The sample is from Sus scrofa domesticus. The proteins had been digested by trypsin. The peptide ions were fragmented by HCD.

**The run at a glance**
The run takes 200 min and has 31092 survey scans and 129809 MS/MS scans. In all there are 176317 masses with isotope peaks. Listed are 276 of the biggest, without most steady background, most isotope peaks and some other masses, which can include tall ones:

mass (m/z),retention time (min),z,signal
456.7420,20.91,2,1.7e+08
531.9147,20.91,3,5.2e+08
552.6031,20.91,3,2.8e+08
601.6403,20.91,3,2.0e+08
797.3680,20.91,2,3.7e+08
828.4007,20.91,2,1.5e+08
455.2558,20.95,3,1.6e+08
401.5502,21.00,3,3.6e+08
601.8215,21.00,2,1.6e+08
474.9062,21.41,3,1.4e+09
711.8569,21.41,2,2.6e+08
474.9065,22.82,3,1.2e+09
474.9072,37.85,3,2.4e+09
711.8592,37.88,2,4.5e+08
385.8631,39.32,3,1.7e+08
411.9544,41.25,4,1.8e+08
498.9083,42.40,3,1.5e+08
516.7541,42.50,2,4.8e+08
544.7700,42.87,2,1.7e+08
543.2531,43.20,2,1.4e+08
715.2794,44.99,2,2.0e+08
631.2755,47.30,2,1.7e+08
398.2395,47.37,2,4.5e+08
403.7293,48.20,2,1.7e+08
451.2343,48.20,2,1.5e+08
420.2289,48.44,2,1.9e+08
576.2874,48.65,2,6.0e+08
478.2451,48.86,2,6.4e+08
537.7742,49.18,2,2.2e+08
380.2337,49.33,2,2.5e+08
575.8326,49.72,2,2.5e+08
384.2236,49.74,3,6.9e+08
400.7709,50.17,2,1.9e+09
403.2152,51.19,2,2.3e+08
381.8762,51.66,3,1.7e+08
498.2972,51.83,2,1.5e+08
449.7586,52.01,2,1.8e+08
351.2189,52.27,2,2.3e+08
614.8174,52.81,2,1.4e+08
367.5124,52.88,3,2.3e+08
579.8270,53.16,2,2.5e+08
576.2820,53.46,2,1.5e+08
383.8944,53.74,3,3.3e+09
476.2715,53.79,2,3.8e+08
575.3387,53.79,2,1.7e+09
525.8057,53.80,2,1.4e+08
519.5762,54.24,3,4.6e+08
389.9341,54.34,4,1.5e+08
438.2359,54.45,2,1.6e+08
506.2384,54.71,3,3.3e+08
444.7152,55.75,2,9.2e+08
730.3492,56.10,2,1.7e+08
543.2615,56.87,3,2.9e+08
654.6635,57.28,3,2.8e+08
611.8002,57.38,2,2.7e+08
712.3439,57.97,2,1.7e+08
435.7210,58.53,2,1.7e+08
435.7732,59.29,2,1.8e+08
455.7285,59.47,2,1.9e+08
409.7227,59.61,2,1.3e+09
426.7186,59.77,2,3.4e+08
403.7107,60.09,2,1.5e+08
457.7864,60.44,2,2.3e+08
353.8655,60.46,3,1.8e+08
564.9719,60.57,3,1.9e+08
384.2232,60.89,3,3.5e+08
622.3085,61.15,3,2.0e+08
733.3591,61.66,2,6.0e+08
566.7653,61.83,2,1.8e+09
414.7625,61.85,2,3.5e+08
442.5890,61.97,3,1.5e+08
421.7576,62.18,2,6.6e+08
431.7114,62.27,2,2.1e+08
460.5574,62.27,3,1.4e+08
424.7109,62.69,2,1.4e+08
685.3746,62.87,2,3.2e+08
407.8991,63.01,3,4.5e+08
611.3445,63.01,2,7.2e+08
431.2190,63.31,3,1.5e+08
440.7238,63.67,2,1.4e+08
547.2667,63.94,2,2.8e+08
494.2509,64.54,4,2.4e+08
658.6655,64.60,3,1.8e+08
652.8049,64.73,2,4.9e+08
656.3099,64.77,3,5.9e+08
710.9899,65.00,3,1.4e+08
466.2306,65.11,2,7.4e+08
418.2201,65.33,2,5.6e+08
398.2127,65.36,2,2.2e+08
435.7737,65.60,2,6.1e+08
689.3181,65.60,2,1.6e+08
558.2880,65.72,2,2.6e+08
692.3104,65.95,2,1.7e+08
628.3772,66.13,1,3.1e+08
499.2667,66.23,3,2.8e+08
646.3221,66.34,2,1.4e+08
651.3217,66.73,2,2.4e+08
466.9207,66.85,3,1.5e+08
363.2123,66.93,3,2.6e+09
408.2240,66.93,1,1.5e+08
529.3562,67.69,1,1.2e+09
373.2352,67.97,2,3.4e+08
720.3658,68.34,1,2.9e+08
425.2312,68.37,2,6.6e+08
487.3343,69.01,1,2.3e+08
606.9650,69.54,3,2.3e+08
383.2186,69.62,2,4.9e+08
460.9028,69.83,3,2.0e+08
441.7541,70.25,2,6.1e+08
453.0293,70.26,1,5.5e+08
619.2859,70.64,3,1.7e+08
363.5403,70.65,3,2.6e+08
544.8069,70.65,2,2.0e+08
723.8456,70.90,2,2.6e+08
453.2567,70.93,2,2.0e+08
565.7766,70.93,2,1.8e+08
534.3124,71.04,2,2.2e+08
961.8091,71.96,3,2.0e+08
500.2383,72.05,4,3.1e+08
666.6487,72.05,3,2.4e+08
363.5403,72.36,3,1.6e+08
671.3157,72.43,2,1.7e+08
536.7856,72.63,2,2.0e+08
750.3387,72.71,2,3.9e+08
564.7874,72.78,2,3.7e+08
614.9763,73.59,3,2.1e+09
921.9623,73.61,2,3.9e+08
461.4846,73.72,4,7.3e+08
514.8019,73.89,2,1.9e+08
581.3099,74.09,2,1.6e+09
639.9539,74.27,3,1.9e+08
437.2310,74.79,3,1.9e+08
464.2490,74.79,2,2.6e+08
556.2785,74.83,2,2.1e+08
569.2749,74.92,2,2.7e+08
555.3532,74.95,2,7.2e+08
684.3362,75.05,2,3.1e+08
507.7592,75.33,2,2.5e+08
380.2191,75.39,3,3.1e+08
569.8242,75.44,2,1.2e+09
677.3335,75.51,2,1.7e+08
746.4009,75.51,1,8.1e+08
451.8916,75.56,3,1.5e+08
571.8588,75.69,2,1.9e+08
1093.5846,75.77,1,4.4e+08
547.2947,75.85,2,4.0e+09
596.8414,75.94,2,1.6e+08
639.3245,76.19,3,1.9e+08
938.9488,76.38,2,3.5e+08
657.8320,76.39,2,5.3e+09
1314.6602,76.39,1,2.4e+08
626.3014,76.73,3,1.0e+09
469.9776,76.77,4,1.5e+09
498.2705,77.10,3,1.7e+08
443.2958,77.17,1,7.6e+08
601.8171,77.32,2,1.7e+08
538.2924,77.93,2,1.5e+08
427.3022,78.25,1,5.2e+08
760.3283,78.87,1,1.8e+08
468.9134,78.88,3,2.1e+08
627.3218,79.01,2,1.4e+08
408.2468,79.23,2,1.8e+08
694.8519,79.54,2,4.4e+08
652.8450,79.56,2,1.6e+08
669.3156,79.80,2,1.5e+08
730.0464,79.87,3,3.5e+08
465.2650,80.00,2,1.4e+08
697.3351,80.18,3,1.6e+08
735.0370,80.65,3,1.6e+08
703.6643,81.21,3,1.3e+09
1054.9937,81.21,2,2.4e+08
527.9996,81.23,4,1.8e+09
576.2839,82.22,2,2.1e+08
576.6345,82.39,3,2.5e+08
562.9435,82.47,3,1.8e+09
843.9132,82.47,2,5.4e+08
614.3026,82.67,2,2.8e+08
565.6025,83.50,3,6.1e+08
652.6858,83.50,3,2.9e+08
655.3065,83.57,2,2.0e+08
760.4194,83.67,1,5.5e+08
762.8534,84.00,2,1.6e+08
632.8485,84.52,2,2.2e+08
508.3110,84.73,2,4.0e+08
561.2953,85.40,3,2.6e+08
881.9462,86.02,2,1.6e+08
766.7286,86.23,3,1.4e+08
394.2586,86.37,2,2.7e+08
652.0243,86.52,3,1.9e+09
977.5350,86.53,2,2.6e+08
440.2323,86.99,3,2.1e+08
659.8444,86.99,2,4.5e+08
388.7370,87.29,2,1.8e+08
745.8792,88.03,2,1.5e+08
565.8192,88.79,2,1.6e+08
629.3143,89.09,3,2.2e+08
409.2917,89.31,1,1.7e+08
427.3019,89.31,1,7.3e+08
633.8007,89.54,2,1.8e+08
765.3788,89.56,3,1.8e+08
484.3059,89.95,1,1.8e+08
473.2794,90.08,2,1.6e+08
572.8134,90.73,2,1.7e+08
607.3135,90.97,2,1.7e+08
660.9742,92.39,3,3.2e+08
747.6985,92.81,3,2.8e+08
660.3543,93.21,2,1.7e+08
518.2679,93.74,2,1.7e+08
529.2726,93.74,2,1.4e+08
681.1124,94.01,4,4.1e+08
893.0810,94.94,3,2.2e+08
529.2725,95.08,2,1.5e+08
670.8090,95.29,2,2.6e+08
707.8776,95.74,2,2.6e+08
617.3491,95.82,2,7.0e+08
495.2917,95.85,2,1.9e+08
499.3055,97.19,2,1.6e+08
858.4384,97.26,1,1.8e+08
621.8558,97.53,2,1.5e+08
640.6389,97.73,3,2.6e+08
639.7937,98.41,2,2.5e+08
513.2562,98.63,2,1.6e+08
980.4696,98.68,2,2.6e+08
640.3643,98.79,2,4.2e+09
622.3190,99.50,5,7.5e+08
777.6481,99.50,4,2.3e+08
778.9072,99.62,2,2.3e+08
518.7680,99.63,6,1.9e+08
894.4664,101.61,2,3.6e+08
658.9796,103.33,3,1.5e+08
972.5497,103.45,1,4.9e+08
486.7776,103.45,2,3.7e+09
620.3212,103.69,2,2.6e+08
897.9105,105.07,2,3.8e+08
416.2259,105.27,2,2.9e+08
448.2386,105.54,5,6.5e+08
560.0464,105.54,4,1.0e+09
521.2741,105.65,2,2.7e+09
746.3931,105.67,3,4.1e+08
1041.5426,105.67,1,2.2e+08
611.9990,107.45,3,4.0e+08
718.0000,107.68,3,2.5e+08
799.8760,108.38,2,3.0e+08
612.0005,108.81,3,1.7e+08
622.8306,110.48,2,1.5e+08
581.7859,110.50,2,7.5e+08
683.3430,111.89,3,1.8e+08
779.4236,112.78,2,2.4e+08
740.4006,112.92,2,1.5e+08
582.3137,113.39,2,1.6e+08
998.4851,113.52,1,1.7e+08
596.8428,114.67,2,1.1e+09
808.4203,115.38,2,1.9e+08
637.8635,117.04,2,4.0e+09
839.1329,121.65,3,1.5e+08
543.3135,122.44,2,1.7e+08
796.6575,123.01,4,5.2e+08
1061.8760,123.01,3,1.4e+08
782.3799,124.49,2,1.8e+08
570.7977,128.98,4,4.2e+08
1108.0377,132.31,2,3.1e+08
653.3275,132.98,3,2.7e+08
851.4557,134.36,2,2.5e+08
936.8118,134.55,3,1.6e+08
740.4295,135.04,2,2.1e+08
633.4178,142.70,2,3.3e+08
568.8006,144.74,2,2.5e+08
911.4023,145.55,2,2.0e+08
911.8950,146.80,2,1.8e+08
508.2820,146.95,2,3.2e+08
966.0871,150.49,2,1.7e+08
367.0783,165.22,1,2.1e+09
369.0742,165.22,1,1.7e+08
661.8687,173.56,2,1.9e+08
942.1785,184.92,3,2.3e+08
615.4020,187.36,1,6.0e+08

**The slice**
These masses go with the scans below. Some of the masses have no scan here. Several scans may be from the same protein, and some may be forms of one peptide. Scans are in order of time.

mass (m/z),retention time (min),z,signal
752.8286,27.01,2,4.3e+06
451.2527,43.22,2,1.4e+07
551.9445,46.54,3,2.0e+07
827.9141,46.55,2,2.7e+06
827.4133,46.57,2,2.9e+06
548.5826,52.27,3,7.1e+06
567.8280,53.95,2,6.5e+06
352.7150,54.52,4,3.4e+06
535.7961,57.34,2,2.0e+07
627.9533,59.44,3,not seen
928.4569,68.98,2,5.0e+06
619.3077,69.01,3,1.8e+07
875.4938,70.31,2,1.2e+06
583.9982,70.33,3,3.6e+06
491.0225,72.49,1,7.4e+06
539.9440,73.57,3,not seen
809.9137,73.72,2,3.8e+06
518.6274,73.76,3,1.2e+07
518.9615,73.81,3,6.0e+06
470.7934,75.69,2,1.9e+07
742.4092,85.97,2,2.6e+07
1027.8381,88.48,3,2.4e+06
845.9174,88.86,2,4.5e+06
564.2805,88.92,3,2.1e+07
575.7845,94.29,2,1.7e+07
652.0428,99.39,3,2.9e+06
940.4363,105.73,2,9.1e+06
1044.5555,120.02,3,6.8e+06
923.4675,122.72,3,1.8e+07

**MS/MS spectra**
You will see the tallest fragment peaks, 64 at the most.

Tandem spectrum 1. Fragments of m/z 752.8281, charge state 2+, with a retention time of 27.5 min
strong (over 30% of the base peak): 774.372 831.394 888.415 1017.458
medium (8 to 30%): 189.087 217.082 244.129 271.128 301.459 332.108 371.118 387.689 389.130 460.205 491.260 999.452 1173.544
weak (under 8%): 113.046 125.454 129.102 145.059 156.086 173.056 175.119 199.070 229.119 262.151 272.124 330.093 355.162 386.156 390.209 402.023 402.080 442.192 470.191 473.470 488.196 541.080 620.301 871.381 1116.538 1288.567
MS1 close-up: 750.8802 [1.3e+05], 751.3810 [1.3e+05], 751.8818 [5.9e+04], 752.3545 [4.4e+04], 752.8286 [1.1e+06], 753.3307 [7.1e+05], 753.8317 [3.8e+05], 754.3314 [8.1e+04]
First choice: SEDGVEGGPGETQSR
Confidence in the match: 99%
From: PDZ domain-containing protein (A0A8D1PL61)
Identified fragments: 145.059 DG-CO internal, 173.056 DG internal, 175.119 y_1, 189.087 a_2, 199.070 b_2-H2O, 217.082 b_2, 229.119 VE internal, 262.151 y_2, 272.124 DGV internal, 332.108 b_3, 371.118 b_4-H2O, 387.689 y_7²⁺, 389.130 b_4, 390.209 y_3, 460.205 a_5, 470.191 b_5-H2O, 488.196 b_5, 491.260 y_4, 620.301 y_5, 774.372 y_7, 831.394 y_8, 871.381 y_9-NH3, 888.415 y_9, 999.452 y_10-H2O, 1017.458 y_10, 1116.538 y_11, 1173.544 y_12, 1288.567 y_13

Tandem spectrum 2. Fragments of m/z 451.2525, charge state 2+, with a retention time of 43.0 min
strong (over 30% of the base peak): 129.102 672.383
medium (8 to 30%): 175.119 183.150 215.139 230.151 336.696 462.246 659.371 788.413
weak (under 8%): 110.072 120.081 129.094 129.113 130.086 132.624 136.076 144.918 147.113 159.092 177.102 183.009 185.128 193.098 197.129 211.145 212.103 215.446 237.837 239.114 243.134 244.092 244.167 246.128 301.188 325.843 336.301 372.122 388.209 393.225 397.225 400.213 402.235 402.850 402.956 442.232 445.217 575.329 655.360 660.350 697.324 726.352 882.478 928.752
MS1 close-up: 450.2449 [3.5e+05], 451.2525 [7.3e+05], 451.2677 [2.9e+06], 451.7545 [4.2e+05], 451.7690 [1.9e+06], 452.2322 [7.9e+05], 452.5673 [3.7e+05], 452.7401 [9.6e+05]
First choice: IEGSITGPK
Confidence in the match: 90%
From: PDZ domain-containing protein (A0A8D1PL61)
Identified fragments: 129.102 y_1-H2O, 130.086 y_1-NH3, 147.113 y_1, 215.139 a_2, 243.134 b_2, 244.167 y_2, 301.188 y_3, 402.235 y_4, 659.371 y_7, 788.413 y_8

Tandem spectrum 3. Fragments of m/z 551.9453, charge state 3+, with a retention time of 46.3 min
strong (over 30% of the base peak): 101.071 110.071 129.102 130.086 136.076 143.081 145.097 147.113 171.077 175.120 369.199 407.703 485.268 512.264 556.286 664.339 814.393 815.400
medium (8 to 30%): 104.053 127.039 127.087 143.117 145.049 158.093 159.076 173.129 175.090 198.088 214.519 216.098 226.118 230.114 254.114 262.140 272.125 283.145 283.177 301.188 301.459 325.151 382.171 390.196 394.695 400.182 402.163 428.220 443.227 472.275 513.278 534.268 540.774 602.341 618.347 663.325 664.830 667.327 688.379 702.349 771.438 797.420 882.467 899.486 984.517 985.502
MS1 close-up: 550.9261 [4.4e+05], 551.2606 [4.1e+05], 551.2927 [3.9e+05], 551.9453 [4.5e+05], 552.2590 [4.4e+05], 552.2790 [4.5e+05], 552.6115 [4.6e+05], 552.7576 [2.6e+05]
First choice: AGSISASGPELQGAGHSK
Confidence in the match: 90%
From: PDZ domain-containing protein (A0A8D1PL61)
Identified fragments: 101.071 a_2, 110.071 immonium H, 129.102 y_1-H2O, 130.086 y_1-NH3, 147.113 y_1, 198.088 b_3-H2O, 216.098 b_3, 512.264 y_10²⁺, 540.774 y_11²⁺, 556.286 y_6, 663.325 y_14²⁺, 797.420 y_8

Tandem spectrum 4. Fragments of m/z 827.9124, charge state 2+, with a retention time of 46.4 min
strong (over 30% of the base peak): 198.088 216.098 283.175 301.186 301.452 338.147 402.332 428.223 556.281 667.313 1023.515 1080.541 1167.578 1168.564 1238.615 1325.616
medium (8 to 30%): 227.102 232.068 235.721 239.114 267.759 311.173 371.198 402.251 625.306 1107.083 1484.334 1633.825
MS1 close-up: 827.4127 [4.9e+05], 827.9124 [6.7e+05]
First choice: AGSISASGPELQGAGHSK picked at isotope +1
Confidence in the match: 90%
From: PDZ domain-containing protein (A0A8D1PL61)
Identified fragments: 198.088 b_3-H2O, 216.098 b_3, 227.102 PE internal, 311.173 b_4-H2O, 371.198 y_3, 428.223 y_4, 556.281 y_6, 667.313 y_7-NH3, 1023.515 y_10, 1080.541 y_11, 1167.578 y_12, 1238.615 y_13

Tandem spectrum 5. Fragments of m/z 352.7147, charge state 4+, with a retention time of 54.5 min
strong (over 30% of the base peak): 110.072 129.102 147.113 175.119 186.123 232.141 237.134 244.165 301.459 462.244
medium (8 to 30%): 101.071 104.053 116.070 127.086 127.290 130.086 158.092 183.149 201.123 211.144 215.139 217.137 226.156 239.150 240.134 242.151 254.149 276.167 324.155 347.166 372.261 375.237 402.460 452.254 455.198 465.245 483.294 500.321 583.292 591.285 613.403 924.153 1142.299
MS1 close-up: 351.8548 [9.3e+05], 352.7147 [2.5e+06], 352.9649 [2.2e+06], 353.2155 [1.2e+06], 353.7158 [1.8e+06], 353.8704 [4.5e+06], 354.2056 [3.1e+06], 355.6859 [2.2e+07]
First choice: VKPPEMIIQKPK
Confidence in the match: 99%
From: PDZ domain-containing protein (A0A8D1PL61)
Identified fragments: 101.071 immonium Q, 104.053 immonium M, 129.102 y_1-H2O, 130.086 y_1-NH3, 147.113 y_1, 211.144 b_2-NH3, 226.156 y_2-H2O, 242.151 y_4-NH3²⁺, 244.165 y_2, 276.167 b_5²⁺, 324.155 PPE internal, 372.261 y_3, 452.254 KPPE internal, 455.198 PPEM internal, 483.294 y_4-NH3, 500.321 y_4, 613.403 y_5

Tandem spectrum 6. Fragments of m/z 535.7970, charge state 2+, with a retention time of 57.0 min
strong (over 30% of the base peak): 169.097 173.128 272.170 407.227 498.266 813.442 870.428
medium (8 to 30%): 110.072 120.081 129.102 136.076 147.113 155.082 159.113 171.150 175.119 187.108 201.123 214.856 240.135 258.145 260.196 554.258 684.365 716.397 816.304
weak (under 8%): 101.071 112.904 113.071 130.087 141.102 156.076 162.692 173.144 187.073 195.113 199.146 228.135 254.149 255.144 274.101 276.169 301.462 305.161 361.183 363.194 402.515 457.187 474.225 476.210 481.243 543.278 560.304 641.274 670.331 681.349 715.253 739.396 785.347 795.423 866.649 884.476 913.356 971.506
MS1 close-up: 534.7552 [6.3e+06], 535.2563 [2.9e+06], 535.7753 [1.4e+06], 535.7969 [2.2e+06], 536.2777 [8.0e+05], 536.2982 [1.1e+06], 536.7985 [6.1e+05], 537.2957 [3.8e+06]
First choice: VSAPGVQGDLK
Confidence in the match: 99%
From: PDZ domain-containing protein (A0A8D1PL61)
Identified fragments: 101.071 immonium Q, 129.102 y_1-H2O, 130.087 y_1-NH3, 147.113 y_1, 159.113 a_2, 169.097 b_2-H2O, 187.108 b_2, 240.135 b_3-H2O, 254.149 PGV internal, 258.145 b_3, 260.196 y_2, 407.227 y_8²⁺, 543.278 y_5-NH3, 554.258 PGVQGD internal, 560.304 y_5, 716.397 y_7, 813.442 y_8, 884.476 y_9, 971.506 y_10

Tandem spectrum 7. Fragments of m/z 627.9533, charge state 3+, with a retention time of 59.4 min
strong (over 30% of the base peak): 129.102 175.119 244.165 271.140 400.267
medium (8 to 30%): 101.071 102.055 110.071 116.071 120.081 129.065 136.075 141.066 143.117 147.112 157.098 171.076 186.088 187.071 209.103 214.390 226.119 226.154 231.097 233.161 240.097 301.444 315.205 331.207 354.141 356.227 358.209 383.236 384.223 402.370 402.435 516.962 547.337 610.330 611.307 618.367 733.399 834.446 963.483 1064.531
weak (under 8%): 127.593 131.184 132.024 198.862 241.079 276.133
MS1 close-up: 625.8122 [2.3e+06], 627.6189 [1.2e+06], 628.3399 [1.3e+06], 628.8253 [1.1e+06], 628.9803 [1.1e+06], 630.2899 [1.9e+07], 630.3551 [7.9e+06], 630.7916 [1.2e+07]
First choice: GAGEEQNMTETDAFPKR picked at isotope +1
Confidence in the match: 98%
From: Caspase-6 (CASP6, A0A0B8S0B0)
Identified fragments: 101.071 a_2, 102.055 immonium E, 120.081 immonium F, 129.065 b_2, 175.119 y_1, 186.088 b_3, 383.236 y_3-NH3, 400.267 y_3, 547.337 y_4, 618.367 y_5, 733.399 y_6, 834.446 y_7, 963.483 y_8, 1064.531 y_9

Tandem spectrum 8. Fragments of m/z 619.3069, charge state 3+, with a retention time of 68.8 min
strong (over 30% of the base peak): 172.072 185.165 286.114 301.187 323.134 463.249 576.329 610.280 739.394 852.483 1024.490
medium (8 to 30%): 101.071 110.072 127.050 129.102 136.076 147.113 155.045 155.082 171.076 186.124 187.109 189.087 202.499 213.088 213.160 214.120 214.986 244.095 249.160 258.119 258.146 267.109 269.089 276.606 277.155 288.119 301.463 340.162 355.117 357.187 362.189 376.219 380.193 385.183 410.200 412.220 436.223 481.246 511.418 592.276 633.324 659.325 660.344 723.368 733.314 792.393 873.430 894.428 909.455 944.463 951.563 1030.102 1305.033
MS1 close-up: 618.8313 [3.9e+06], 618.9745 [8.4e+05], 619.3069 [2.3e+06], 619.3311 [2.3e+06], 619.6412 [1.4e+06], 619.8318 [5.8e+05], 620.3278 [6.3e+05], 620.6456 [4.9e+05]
First choice: HELTEISTADVETQPGK picked at isotope +1
Confidence in the match: 99%
From: PDZ domain-containing protein (A0A8D1PL61)
Identified fragments: 101.071 immonium Q, 110.072 immonium H, 129.102 y_1-H2O, 147.113 y_1, 186.124 y_2-H2O, 187.109 y_2-NH3, 267.109 b_2, 288.119 TAD internal, 301.187 y_3, 362.189 b_6²⁺, 380.193 b_3, 412.220 y_4-NH3, 481.246 b_4, 592.276 b_5-H2O, 610.280 b_5, 723.368 b_6, 792.393 b_7-H2O, 873.430 y_8, 944.463 y_9

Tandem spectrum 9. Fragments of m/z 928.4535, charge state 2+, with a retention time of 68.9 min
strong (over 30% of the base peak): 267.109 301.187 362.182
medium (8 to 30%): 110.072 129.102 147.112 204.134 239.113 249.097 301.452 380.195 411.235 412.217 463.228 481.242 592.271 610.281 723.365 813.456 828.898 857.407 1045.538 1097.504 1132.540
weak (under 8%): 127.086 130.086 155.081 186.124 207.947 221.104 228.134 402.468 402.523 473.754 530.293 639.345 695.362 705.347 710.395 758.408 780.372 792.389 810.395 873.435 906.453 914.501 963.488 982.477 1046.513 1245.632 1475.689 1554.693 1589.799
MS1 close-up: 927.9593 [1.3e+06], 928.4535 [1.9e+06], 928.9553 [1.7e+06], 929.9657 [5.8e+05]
First choice: HELTEISTADVETQPGK picked at isotope +1
Confidence in the match: 99%
From: PDZ domain-containing protein (A0A8D1PL61)
Identified fragments: 110.072 immonium H, 127.086 PG-CO internal, 129.102 y_1-H2O, 130.086 y_1-NH3, 147.112 y_1, 155.081 PG internal, 186.124 y_2-H2O, 204.134 y_2, 239.113 a_2, 249.097 b_2-H2O, 267.109 b_2, 301.187 y_3, 362.182 b_3-H2O, 380.195 b_3, 411.235 y_4-H2O, 412.217 y_4-NH3, 463.228 b_4-H2O, 481.242 b_4, 530.293 y_5, 592.271 b_5-H2O, 610.281 b_5, 705.347 b_6-H2O, 723.365 b_6, 758.408 y_7, 792.389 b_7-H2O, 810.395 b_7, 873.435 y_8, 982.477 b_9, 1097.504 b_10, 1132.540 y_11, 1245.632 y_12

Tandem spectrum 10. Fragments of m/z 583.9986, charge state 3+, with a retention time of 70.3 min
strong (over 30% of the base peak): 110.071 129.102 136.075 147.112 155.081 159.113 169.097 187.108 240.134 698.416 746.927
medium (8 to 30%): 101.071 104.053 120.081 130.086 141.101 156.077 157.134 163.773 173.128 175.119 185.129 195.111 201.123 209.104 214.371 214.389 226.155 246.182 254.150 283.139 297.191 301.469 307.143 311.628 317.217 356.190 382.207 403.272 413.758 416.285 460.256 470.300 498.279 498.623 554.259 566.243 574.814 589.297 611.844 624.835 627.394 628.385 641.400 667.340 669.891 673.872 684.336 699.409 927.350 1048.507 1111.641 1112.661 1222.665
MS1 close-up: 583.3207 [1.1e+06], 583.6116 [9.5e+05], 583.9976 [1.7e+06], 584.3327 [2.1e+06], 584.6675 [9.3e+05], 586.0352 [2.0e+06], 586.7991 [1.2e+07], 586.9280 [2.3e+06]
Compared with scan 6, the neutral mass is about 679.39 Da heavier. The peaks in common include that scan's b_2 and y_1. Shifted by that mass, divided by the ion's charge: that scan's y_8²⁺ to 746.927 (y_15²⁺ here).
First choice: VSAPGVQGDLKGPQVAVK
Confidence in the match: 99%
From: PDZ domain-containing protein (A0A8D1PL61)
Identified fragments: 101.071 immonium Q, 129.102 y_1-H2O, 130.086 y_1-NH3, 147.112 y_1, 155.081 PG internal, 159.113 y_3²⁺, 169.097 b_2-H2O, 187.108 b_2, 240.134 b_3-H2O, 246.182 y_2, 254.150 PGV internal, 283.139 GPQ internal, 317.217 y_3, 382.207 PGVQ internal, 413.758 y_8²⁺, 416.285 y_4, 470.300 y_9²⁺, 554.259 PGVQGD internal, 611.844 y_12-NH3²⁺, 641.400 y_6, 669.891 y_13²⁺, 698.416 y_7, 746.927 y_15²⁺, 1111.641 y_11, 1222.665 y_12-NH3

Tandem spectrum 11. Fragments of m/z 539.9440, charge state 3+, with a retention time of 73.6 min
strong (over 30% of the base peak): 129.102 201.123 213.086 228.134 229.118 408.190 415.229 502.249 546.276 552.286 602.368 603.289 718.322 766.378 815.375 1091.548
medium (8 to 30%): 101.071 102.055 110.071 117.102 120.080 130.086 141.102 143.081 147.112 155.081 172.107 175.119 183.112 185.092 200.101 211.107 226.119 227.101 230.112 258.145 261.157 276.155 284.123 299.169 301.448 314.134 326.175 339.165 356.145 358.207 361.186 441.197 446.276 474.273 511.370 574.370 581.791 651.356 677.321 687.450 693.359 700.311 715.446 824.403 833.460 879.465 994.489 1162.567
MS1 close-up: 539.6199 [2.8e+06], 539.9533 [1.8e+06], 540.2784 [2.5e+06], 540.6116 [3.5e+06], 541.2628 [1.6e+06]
First choice: VEVQAPDIDVHGPGGK
Confidence in the match: 99%
From: PDZ domain-containing protein (A0A8D1PL61)
Identified fragments: 101.071 immonium Q, 102.055 immonium E, 110.071 immonium H, 129.102 y_1-H2O, 130.086 y_1-NH3, 147.112 y_1, 201.123 a_2, 211.107 b_2-H2O, 229.118 b_2, 261.157 y_3, 284.123 APD internal, 299.169 VQA internal, 358.207 y_4, 415.229 y_5, 441.197 PDID internal, 546.276 y_11²⁺, 552.286 y_6, 581.791 y_12²⁺, 651.356 y_7, 677.321 PDIDVH internal, 766.378 y_8, 879.465 y_9, 994.489 y_10, 1091.548 y_11, 1162.567 y_12

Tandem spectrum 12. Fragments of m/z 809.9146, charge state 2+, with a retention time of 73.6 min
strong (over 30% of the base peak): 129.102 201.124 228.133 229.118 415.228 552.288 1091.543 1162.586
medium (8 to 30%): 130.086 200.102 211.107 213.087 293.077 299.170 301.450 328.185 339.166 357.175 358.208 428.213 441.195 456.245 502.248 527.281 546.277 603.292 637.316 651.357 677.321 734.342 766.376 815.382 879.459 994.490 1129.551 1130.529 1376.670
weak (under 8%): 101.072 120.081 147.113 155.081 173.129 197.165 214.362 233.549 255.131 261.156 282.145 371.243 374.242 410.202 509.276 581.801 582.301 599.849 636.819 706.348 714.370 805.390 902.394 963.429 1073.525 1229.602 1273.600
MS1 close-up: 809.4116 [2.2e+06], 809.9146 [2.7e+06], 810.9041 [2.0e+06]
First choice: VEVQAPDIDVHGPGGK picked at isotope +1
Confidence in the match: 99%
From: PDZ domain-containing protein (A0A8D1PL61)
Identified fragments: 101.072 immonium Q, 129.102 y_1-H2O, 130.086 y_1-NH3, 147.113 y_1, 155.081 GP internal, 200.102 QA internal, 201.124 a_2, 211.107 b_2-H2O, 213.087 PD internal, 228.133 VQ internal, 229.118 b_2, 261.156 y_3, 299.170 VQA internal, 328.185 b_3, 339.166 EVQ-H2O internal, 357.175 EVQ internal, 358.208 y_4, 415.228 y_5, 428.213 EVQA internal, 441.195 PDID internal, 456.245 b_4, 509.276 b_5-H2O, 527.281 b_5, 546.277 y_11²⁺, 552.288 y_6, 581.801 y_12²⁺, 582.301 y_12²⁺ isotope, 636.819 y_13-H2O²⁺, 637.316 y_13-NH3²⁺, 651.357 y_7, 677.321 PDIDVH internal, 766.376 y_8, 879.459 y_9, 994.490 y_10, 1073.525 y_11-H2O, 1091.543 y_11, 1162.586 y_12, 1273.600 y_13-NH3

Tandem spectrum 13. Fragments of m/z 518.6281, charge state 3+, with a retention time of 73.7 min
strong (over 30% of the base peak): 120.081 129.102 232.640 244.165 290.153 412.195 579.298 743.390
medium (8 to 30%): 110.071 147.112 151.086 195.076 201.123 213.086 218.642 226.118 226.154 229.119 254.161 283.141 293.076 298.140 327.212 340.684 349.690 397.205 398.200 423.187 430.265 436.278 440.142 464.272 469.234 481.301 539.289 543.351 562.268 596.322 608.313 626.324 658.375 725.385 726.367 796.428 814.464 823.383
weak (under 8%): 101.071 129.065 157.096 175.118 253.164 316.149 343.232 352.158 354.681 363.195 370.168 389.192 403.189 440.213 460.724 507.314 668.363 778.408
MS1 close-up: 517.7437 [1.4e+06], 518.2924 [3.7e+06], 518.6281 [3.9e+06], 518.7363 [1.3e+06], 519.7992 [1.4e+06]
First choice: GAKPQGSLGVDISVPK picked at isotope +1
Confidence in the match: 99%
From: PDZ domain-containing protein (A0A8D1PL61)
Identified fragments: 101.071 a_2, 120.081 b_3-H2O²⁺, 129.065 b_2, 129.102 y_1-H2O, 147.112 y_1, 226.154 y_2-H2O, 244.165 y_2, 283.141 PQG internal, 298.140 DIS-H2O internal, 316.149 DIS internal, 343.232 y_3, 370.168 PQGS internal, 430.265 y_4, 539.289 b_6, 543.351 y_5, 608.313 b_7-H2O, 626.324 b_7, 658.375 y_6, 796.428 b_9, 814.464 y_8

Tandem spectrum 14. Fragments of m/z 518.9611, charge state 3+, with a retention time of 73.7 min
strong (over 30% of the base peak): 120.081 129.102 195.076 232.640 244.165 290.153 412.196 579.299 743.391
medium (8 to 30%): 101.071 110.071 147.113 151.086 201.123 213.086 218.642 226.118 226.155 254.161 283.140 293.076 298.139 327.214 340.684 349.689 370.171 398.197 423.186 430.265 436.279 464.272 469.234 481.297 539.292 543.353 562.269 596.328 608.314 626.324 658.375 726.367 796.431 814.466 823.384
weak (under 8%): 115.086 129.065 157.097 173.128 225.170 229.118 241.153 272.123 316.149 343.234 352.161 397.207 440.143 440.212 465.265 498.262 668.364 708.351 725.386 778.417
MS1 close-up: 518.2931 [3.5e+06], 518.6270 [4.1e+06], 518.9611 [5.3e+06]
First choice: GAKPQGSLGVDISVPK picked at isotope +2
Confidence in the match: 99%
From: PDZ domain-containing protein (A0A8D1PL61)
Identified fragments: 101.071 a_2, 120.081 b_3-H2O²⁺, 129.065 b_2, 129.102 y_1-H2O, 147.113 y_1, 226.155 y_2-H2O, 244.165 y_2, 272.123 GVD internal, 283.140 PQG internal, 298.139 DIS-H2O internal, 316.149 DIS internal, 343.234 y_3, 370.171 PQGS internal, 430.265 y_4, 539.292 b_6, 543.353 y_5, 608.314 b_7-H2O, 626.324 b_7, 658.375 y_6, 778.417 b_9-H2O, 796.431 b_9, 814.466 y_8

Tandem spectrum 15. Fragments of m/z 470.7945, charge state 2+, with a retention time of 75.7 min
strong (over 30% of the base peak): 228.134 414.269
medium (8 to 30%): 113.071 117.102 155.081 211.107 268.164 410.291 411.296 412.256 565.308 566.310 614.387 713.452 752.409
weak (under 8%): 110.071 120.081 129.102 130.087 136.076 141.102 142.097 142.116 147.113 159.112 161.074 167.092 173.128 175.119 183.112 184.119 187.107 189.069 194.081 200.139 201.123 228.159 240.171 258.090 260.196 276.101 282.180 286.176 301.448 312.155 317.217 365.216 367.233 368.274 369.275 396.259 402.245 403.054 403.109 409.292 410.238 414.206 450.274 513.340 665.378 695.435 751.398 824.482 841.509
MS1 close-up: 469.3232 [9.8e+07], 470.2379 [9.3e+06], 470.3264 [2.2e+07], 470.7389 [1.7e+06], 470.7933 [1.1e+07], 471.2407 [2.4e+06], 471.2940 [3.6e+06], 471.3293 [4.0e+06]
First choice: VQVTVPGIK
Confidence in the match: 99%
From: PDZ domain-containing protein (A0A8D1PL61)
Identified fragments: 129.102 y_1-H2O, 130.087 y_1-NH3, 147.113 y_1, 155.081 PG internal, 173.128 VT-CO internal, 183.112 VT-H2O internal, 200.139 a_2, 201.123 VT internal, 211.107 b_2-NH3, 228.134 b_2, 260.196 y_2, 268.164 PGI internal, 317.217 y_3, 367.233 VPGI internal, 396.259 y_4-H2O, 410.238 b_4-H2O, 412.256 y_8-H2O²⁺, 414.269 y_4, 513.340 y_5, 614.387 y_6, 713.452 y_7, 824.482 y_8-NH3, 841.509 y_8

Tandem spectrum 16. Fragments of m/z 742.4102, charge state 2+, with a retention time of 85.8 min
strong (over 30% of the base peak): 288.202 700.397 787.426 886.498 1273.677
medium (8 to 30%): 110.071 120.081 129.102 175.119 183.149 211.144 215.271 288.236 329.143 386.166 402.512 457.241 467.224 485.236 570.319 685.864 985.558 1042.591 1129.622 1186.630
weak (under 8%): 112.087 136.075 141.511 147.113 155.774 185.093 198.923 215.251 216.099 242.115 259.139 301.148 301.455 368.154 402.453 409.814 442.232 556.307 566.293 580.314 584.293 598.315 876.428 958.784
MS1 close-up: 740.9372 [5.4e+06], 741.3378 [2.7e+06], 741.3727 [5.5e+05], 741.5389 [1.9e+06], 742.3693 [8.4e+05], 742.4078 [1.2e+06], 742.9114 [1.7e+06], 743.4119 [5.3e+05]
First choice: LPSGSGVVSPTVDIR
Confidence in the match: 99%
From: PDZ domain-containing protein (A0A8D1PL61)
Identified fragments: 112.087 immonium R-NH3, 175.119 y_1, 183.149 a_2, 185.093 PS internal, 211.144 b_2, 242.115 PSG internal, 288.202 y_2, 301.148 GSGV internal, 329.143 PSGS internal, 386.166 PSGSG internal, 442.232 b_5, 485.236 PSGSGV internal, 556.307 y_11-H2O²⁺, 570.319 a_7, 580.314 b_7-H2O, 598.315 b_7, 685.864 y_14²⁺, 700.397 y_6, 787.426 y_7, 886.498 y_8, 985.558 y_9, 1042.591 y_10, 1129.622 y_11, 1186.630 y_12, 1273.677 y_13

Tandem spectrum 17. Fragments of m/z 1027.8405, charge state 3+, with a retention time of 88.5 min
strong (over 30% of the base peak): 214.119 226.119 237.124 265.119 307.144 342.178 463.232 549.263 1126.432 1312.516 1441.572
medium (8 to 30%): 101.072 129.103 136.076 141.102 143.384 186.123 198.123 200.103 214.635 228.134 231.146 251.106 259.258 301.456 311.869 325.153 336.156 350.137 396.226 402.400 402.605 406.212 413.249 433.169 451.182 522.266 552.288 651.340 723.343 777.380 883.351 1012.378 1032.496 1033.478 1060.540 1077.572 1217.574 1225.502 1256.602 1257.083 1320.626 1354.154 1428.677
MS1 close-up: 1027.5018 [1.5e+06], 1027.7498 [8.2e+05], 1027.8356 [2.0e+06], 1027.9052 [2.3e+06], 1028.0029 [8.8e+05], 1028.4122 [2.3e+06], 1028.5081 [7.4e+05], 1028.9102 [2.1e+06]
First choice: GGVQVQGVDVSSSLGHGAVEGQGPSLESGSNGK picked at isotope +1
Confidence in the match: 90%
From: PDZ domain-containing protein (A0A8D1PL61)
Identified fragments: 101.072 immonium Q, 129.103 y_1-H2O, 186.123 a_3, 214.119 b_3, 325.153 b_4-NH3, 342.178 b_4, 549.263 y_6, 723.343 y_15²⁺, 1032.496 y_11, 1217.574 y_13, 1256.602 y_27²⁺, 1320.626 y_28²⁺, 1428.677 y_15-NH3

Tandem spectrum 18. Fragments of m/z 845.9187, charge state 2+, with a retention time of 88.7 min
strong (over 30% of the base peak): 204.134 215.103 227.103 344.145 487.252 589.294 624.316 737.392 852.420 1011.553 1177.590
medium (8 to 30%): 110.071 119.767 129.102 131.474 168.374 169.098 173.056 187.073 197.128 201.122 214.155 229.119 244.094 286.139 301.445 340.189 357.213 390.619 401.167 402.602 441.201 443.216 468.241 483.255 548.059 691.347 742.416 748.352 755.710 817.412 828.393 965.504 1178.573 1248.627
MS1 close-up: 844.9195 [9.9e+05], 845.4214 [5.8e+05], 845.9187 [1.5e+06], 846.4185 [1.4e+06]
First choice: VDIDAPDIDIHGPEGK
Confidence in the match: 99%
From: a variant or close relative of PDZ domain-containing protein (A0A8D1PL61)
Identified fragments: 110.071 immonium H, 129.102 y_1-H2O, 169.098 AP internal, 187.073 DA internal, 201.122 DI-CO internal, 204.134 y_2, 215.103 b_2, 227.103 PE internal, 229.119 DI internal, 344.145 DID internal, 441.201 PDID internal, 443.216 b_4, 483.255 y_9²⁺, 487.252 y_5, 589.294 y_11²⁺, 624.316 y_6, 737.392 y_7, 852.420 y_8, 965.504 y_9, 1177.590 y_11, 1248.627 y_12

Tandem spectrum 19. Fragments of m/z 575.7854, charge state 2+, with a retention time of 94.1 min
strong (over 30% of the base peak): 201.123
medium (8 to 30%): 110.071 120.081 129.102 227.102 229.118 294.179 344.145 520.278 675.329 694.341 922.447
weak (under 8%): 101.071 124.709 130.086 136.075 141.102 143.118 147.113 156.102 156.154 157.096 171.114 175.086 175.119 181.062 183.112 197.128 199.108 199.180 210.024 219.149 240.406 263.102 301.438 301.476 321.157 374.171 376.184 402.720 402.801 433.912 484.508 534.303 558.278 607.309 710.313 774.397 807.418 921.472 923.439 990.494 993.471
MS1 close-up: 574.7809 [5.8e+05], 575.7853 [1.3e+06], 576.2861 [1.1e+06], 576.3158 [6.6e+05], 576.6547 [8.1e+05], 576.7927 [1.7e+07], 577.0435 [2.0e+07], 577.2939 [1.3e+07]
First choice: DIDLSSPEFK
Confidence in the match: 99%
From: PDZ domain-containing protein (A0A8D1PL61)
Identified fragments: 120.081 immonium F, 129.102 y_1-H2O, 130.086 y_1-NH3, 147.113 y_1, 199.108 PE-CO internal, 201.123 a_2, 227.102 PE internal, 229.118 b_2, 294.179 y_2, 344.145 b_3, 374.171 PEF internal, 520.278 y_4, 607.309 y_5, 694.341 y_6, 807.418 y_7, 922.447 y_8

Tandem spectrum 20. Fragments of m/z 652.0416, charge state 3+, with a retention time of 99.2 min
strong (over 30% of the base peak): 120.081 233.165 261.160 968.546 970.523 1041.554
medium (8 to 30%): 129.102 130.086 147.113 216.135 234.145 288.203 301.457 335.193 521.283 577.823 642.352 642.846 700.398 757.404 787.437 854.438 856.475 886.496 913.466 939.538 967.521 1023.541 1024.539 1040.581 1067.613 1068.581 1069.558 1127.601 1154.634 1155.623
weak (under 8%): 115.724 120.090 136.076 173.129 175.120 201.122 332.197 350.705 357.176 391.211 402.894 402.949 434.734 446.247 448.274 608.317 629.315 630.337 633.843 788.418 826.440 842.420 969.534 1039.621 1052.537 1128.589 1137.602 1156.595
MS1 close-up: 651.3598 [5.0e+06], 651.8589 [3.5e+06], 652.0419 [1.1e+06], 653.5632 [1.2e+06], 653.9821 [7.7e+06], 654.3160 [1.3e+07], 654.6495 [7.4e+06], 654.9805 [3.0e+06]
First choice: TVIRLPSGSGVVSPTVDIR picked at isotope +1
Confidence in the match: 90%
From: PDZ domain-containing protein (A0A8D1PL61)
Identified fragments: 173.129 a_2, 175.120 y_1, 201.122 b_2, 288.203 y_2, 350.705 y_6²⁺, 700.398 y_6, 787.437 y_7, 886.496 y_8, 968.546 b_10, 1039.621 a_11, 1067.613 b_11

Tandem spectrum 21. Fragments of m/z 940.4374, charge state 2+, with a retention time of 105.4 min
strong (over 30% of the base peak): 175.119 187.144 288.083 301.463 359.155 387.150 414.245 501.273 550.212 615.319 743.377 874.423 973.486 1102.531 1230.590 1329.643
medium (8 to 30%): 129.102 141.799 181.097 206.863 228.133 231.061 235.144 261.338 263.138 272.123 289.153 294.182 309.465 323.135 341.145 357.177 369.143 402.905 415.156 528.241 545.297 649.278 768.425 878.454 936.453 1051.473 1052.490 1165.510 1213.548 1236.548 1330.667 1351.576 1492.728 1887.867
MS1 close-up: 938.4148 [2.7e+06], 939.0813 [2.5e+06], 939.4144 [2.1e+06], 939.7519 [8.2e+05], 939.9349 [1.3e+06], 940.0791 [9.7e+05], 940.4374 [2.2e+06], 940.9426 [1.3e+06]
First choice: DDGVYVQEVMQNSPAAR picked at isotope +1
Confidence in the match: 99%
From: PDZ domain-containing protein (A0A8D1PL61)
Identified fragments: 175.119 y_1, 228.133 VQ internal, 231.061 b_2, 235.144 VY-CO internal, 263.138 VY internal, 272.123 DGV internal, 288.083 b_3, 357.177 VQE internal, 359.155 a_4, 369.143 b_4-H2O, 387.150 b_4, 414.245 y_4, 501.273 y_5, 550.212 b_5, 615.319 y_6, 649.278 b_6, 743.377 y_7, 874.423 y_8, 973.486 y_9, 1102.531 y_10, 1213.548 y_11-NH3, 1230.590 y_11, 1329.643 y_12, 1492.728 y_13

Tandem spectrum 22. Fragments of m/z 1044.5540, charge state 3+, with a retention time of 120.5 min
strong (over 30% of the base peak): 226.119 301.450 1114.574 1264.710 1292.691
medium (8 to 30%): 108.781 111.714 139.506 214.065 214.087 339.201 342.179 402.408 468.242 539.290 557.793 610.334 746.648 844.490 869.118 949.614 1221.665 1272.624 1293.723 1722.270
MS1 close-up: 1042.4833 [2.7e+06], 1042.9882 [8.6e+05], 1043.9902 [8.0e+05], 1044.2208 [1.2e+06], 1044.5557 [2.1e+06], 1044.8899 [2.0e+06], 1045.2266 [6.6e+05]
First choice: GGRPGLTIGGNIQAPQLEVSAPSANIEGLEGK picked at isotope +1
Confidence in the match: 60%
From: PDZ domain-containing protein (A0A8D1PL61), if the peptide is right
Identified fragments: 339.201 PQL internal, 468.242 PQLE internal, 557.793 y_11²⁺, 1114.574 y_11, 1221.665 b_13, 1264.710 a_14, 1272.624 y_13, 1292.691 b_14

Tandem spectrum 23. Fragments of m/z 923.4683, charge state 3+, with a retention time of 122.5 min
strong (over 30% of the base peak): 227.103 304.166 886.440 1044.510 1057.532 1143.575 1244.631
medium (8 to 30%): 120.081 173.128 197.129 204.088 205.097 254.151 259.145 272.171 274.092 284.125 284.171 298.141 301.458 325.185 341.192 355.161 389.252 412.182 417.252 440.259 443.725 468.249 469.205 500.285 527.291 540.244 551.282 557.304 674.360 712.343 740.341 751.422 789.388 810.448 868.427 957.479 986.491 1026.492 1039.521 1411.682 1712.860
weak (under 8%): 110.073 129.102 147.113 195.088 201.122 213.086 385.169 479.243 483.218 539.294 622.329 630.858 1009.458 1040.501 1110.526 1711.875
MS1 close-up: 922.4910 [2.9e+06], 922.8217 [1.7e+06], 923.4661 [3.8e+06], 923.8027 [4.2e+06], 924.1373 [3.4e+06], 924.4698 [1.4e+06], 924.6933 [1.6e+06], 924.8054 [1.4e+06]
First choice: FGVLTGPEGQAPEAGLTVSAPDFSVGHK
Confidence in the match: 99%
From: PDZ domain-containing protein (A0A8D1PL61)
Identified fragments: 110.073 immonium H, 120.081 immonium F, 129.102 y_1-H2O, 147.113 y_1, 173.128 TV-CO internal, 195.088 GH internal, 201.122 TV internal, 205.097 b_2, 213.086 PD internal, 227.103 PE internal, 284.125 GPE internal, 284.171 y_2, 298.141 APE internal, 304.166 b_3, 341.192 y_3, 355.161 PEAG internal, 385.169 TGPE internal, 389.252 a_4, 412.182 PEGQ internal, 417.252 b_4, 440.259 y_4, 443.725 y_8²⁺, 479.243 y_9²⁺, 483.218 PEGQA internal, 500.285 b_5-H2O, 527.291 y_5, 557.304 b_6-H2O, 674.360 y_6, 789.388 y_7, 868.427 y_8-H2O, 886.440 y_8, 957.479 y_9, 986.491 b_10, 1026.492 y_10-H2O, 1039.521 b_11-H2O, 1040.501 b_11-NH3, 1044.510 y_10, 1057.532 b_11, 1143.575 y_11, 1244.631 y_12, 1411.682 b_15, 1711.875 y_17

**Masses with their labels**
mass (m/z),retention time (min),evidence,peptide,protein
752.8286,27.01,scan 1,SEDGVEGGPGETQSR,PDZ domain-containing protein (A0A8D1PL61)
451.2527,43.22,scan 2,IEGSITGPK,PDZ domain-containing protein (A0A8D1PL61)
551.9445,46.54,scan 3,AGSISASGPELQGAGHSK,PDZ domain-containing protein (A0A8D1PL61)
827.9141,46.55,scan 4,AGSISASGPELQGAGHSK picked at isotope +1,PDZ domain-containing protein (A0A8D1PL61)
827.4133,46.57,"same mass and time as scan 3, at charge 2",AGSISASGPELQGAGHSK,PDZ domain-containing protein (A0A8D1PL61)
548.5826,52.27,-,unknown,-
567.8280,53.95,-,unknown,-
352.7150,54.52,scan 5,VKPPEMIIQKPK,PDZ domain-containing protein (A0A8D1PL61)
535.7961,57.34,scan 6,VSAPGVQGDLK,PDZ domain-containing protein (A0A8D1PL61)
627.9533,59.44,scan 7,GAGEEQNMTETDAFPKR picked at isotope +1,CASP6
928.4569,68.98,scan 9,HELTEISTADVETQPGK picked at isotope +1,PDZ domain-containing protein (A0A8D1PL61)
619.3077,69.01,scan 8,HELTEISTADVETQPGK picked at isotope +1,PDZ domain-containing protein (A0A8D1PL61)
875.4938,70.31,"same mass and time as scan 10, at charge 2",VSAPGVQGDLKGPQVAVK,PDZ domain-containing protein (A0A8D1PL61)
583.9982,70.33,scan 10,VSAPGVQGDLKGPQVAVK,PDZ domain-containing protein (A0A8D1PL61)
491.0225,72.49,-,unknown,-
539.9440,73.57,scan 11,VEVQAPDIDVHGPGGK,PDZ domain-containing protein (A0A8D1PL61)
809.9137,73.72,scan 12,VEVQAPDIDVHGPGGK picked at isotope +1,PDZ domain-containing protein (A0A8D1PL61)
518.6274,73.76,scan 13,GAKPQGSLGVDISVPK picked at isotope +1,PDZ domain-containing protein (A0A8D1PL61)
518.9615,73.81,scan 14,GAKPQGSLGVDISVPK picked at isotope +2,PDZ domain-containing protein (A0A8D1PL61)
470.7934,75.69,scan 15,VQVTVPGIK,PDZ domain-containing protein (A0A8D1PL61)
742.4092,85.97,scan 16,LPSGSGVVSPTVDIR,PDZ domain-containing protein (A0A8D1PL61)
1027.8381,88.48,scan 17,GGVQVQGVDVSSSLGHGAVEGQGPSLESGSNGK picked at isotope +1,PDZ domain-containing protein (A0A8D1PL61)
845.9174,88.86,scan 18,VDIDAPDIDIHGPEGK,a variant or close relative of PDZ domain-containing protein (A0A8D1PL61)
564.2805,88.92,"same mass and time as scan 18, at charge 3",VDIDAPDIDIHGPEGK,a variant or close relative of PDZ domain-containing protein (A0A8D1PL61)
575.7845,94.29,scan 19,DIDLSSPEFK,PDZ domain-containing protein (A0A8D1PL61)
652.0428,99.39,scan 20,TVIRLPSGSGVVSPTVDIR picked at isotope +1,PDZ domain-containing protein (A0A8D1PL61)
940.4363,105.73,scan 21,DDGVYVQEVMQNSPAAR picked at isotope +1,PDZ domain-containing protein (A0A8D1PL61)
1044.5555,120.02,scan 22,GGRPGLTIGGNIQAPQLEVSAPSANIEGLEGK picked at isotope +1 (uncertain),"PDZ domain-containing protein (A0A8D1PL61), if the peptide is right"
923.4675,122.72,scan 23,FGVLTGPEGQAPEAGLTVSAPDFSVGHK,PDZ domain-containing protein (A0A8D1PL61)

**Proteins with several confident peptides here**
- Scans 1, 2, 3, 4, 5, 6, 8, 9, 10, 11, 12, 13, 14, 15, 16, 17, 18, 19, 20, 21 and 23: 17 peptides of PDZ domain-containing protein (A0A8D1PL61) or of its close relatives. Scan 22 may belong here too.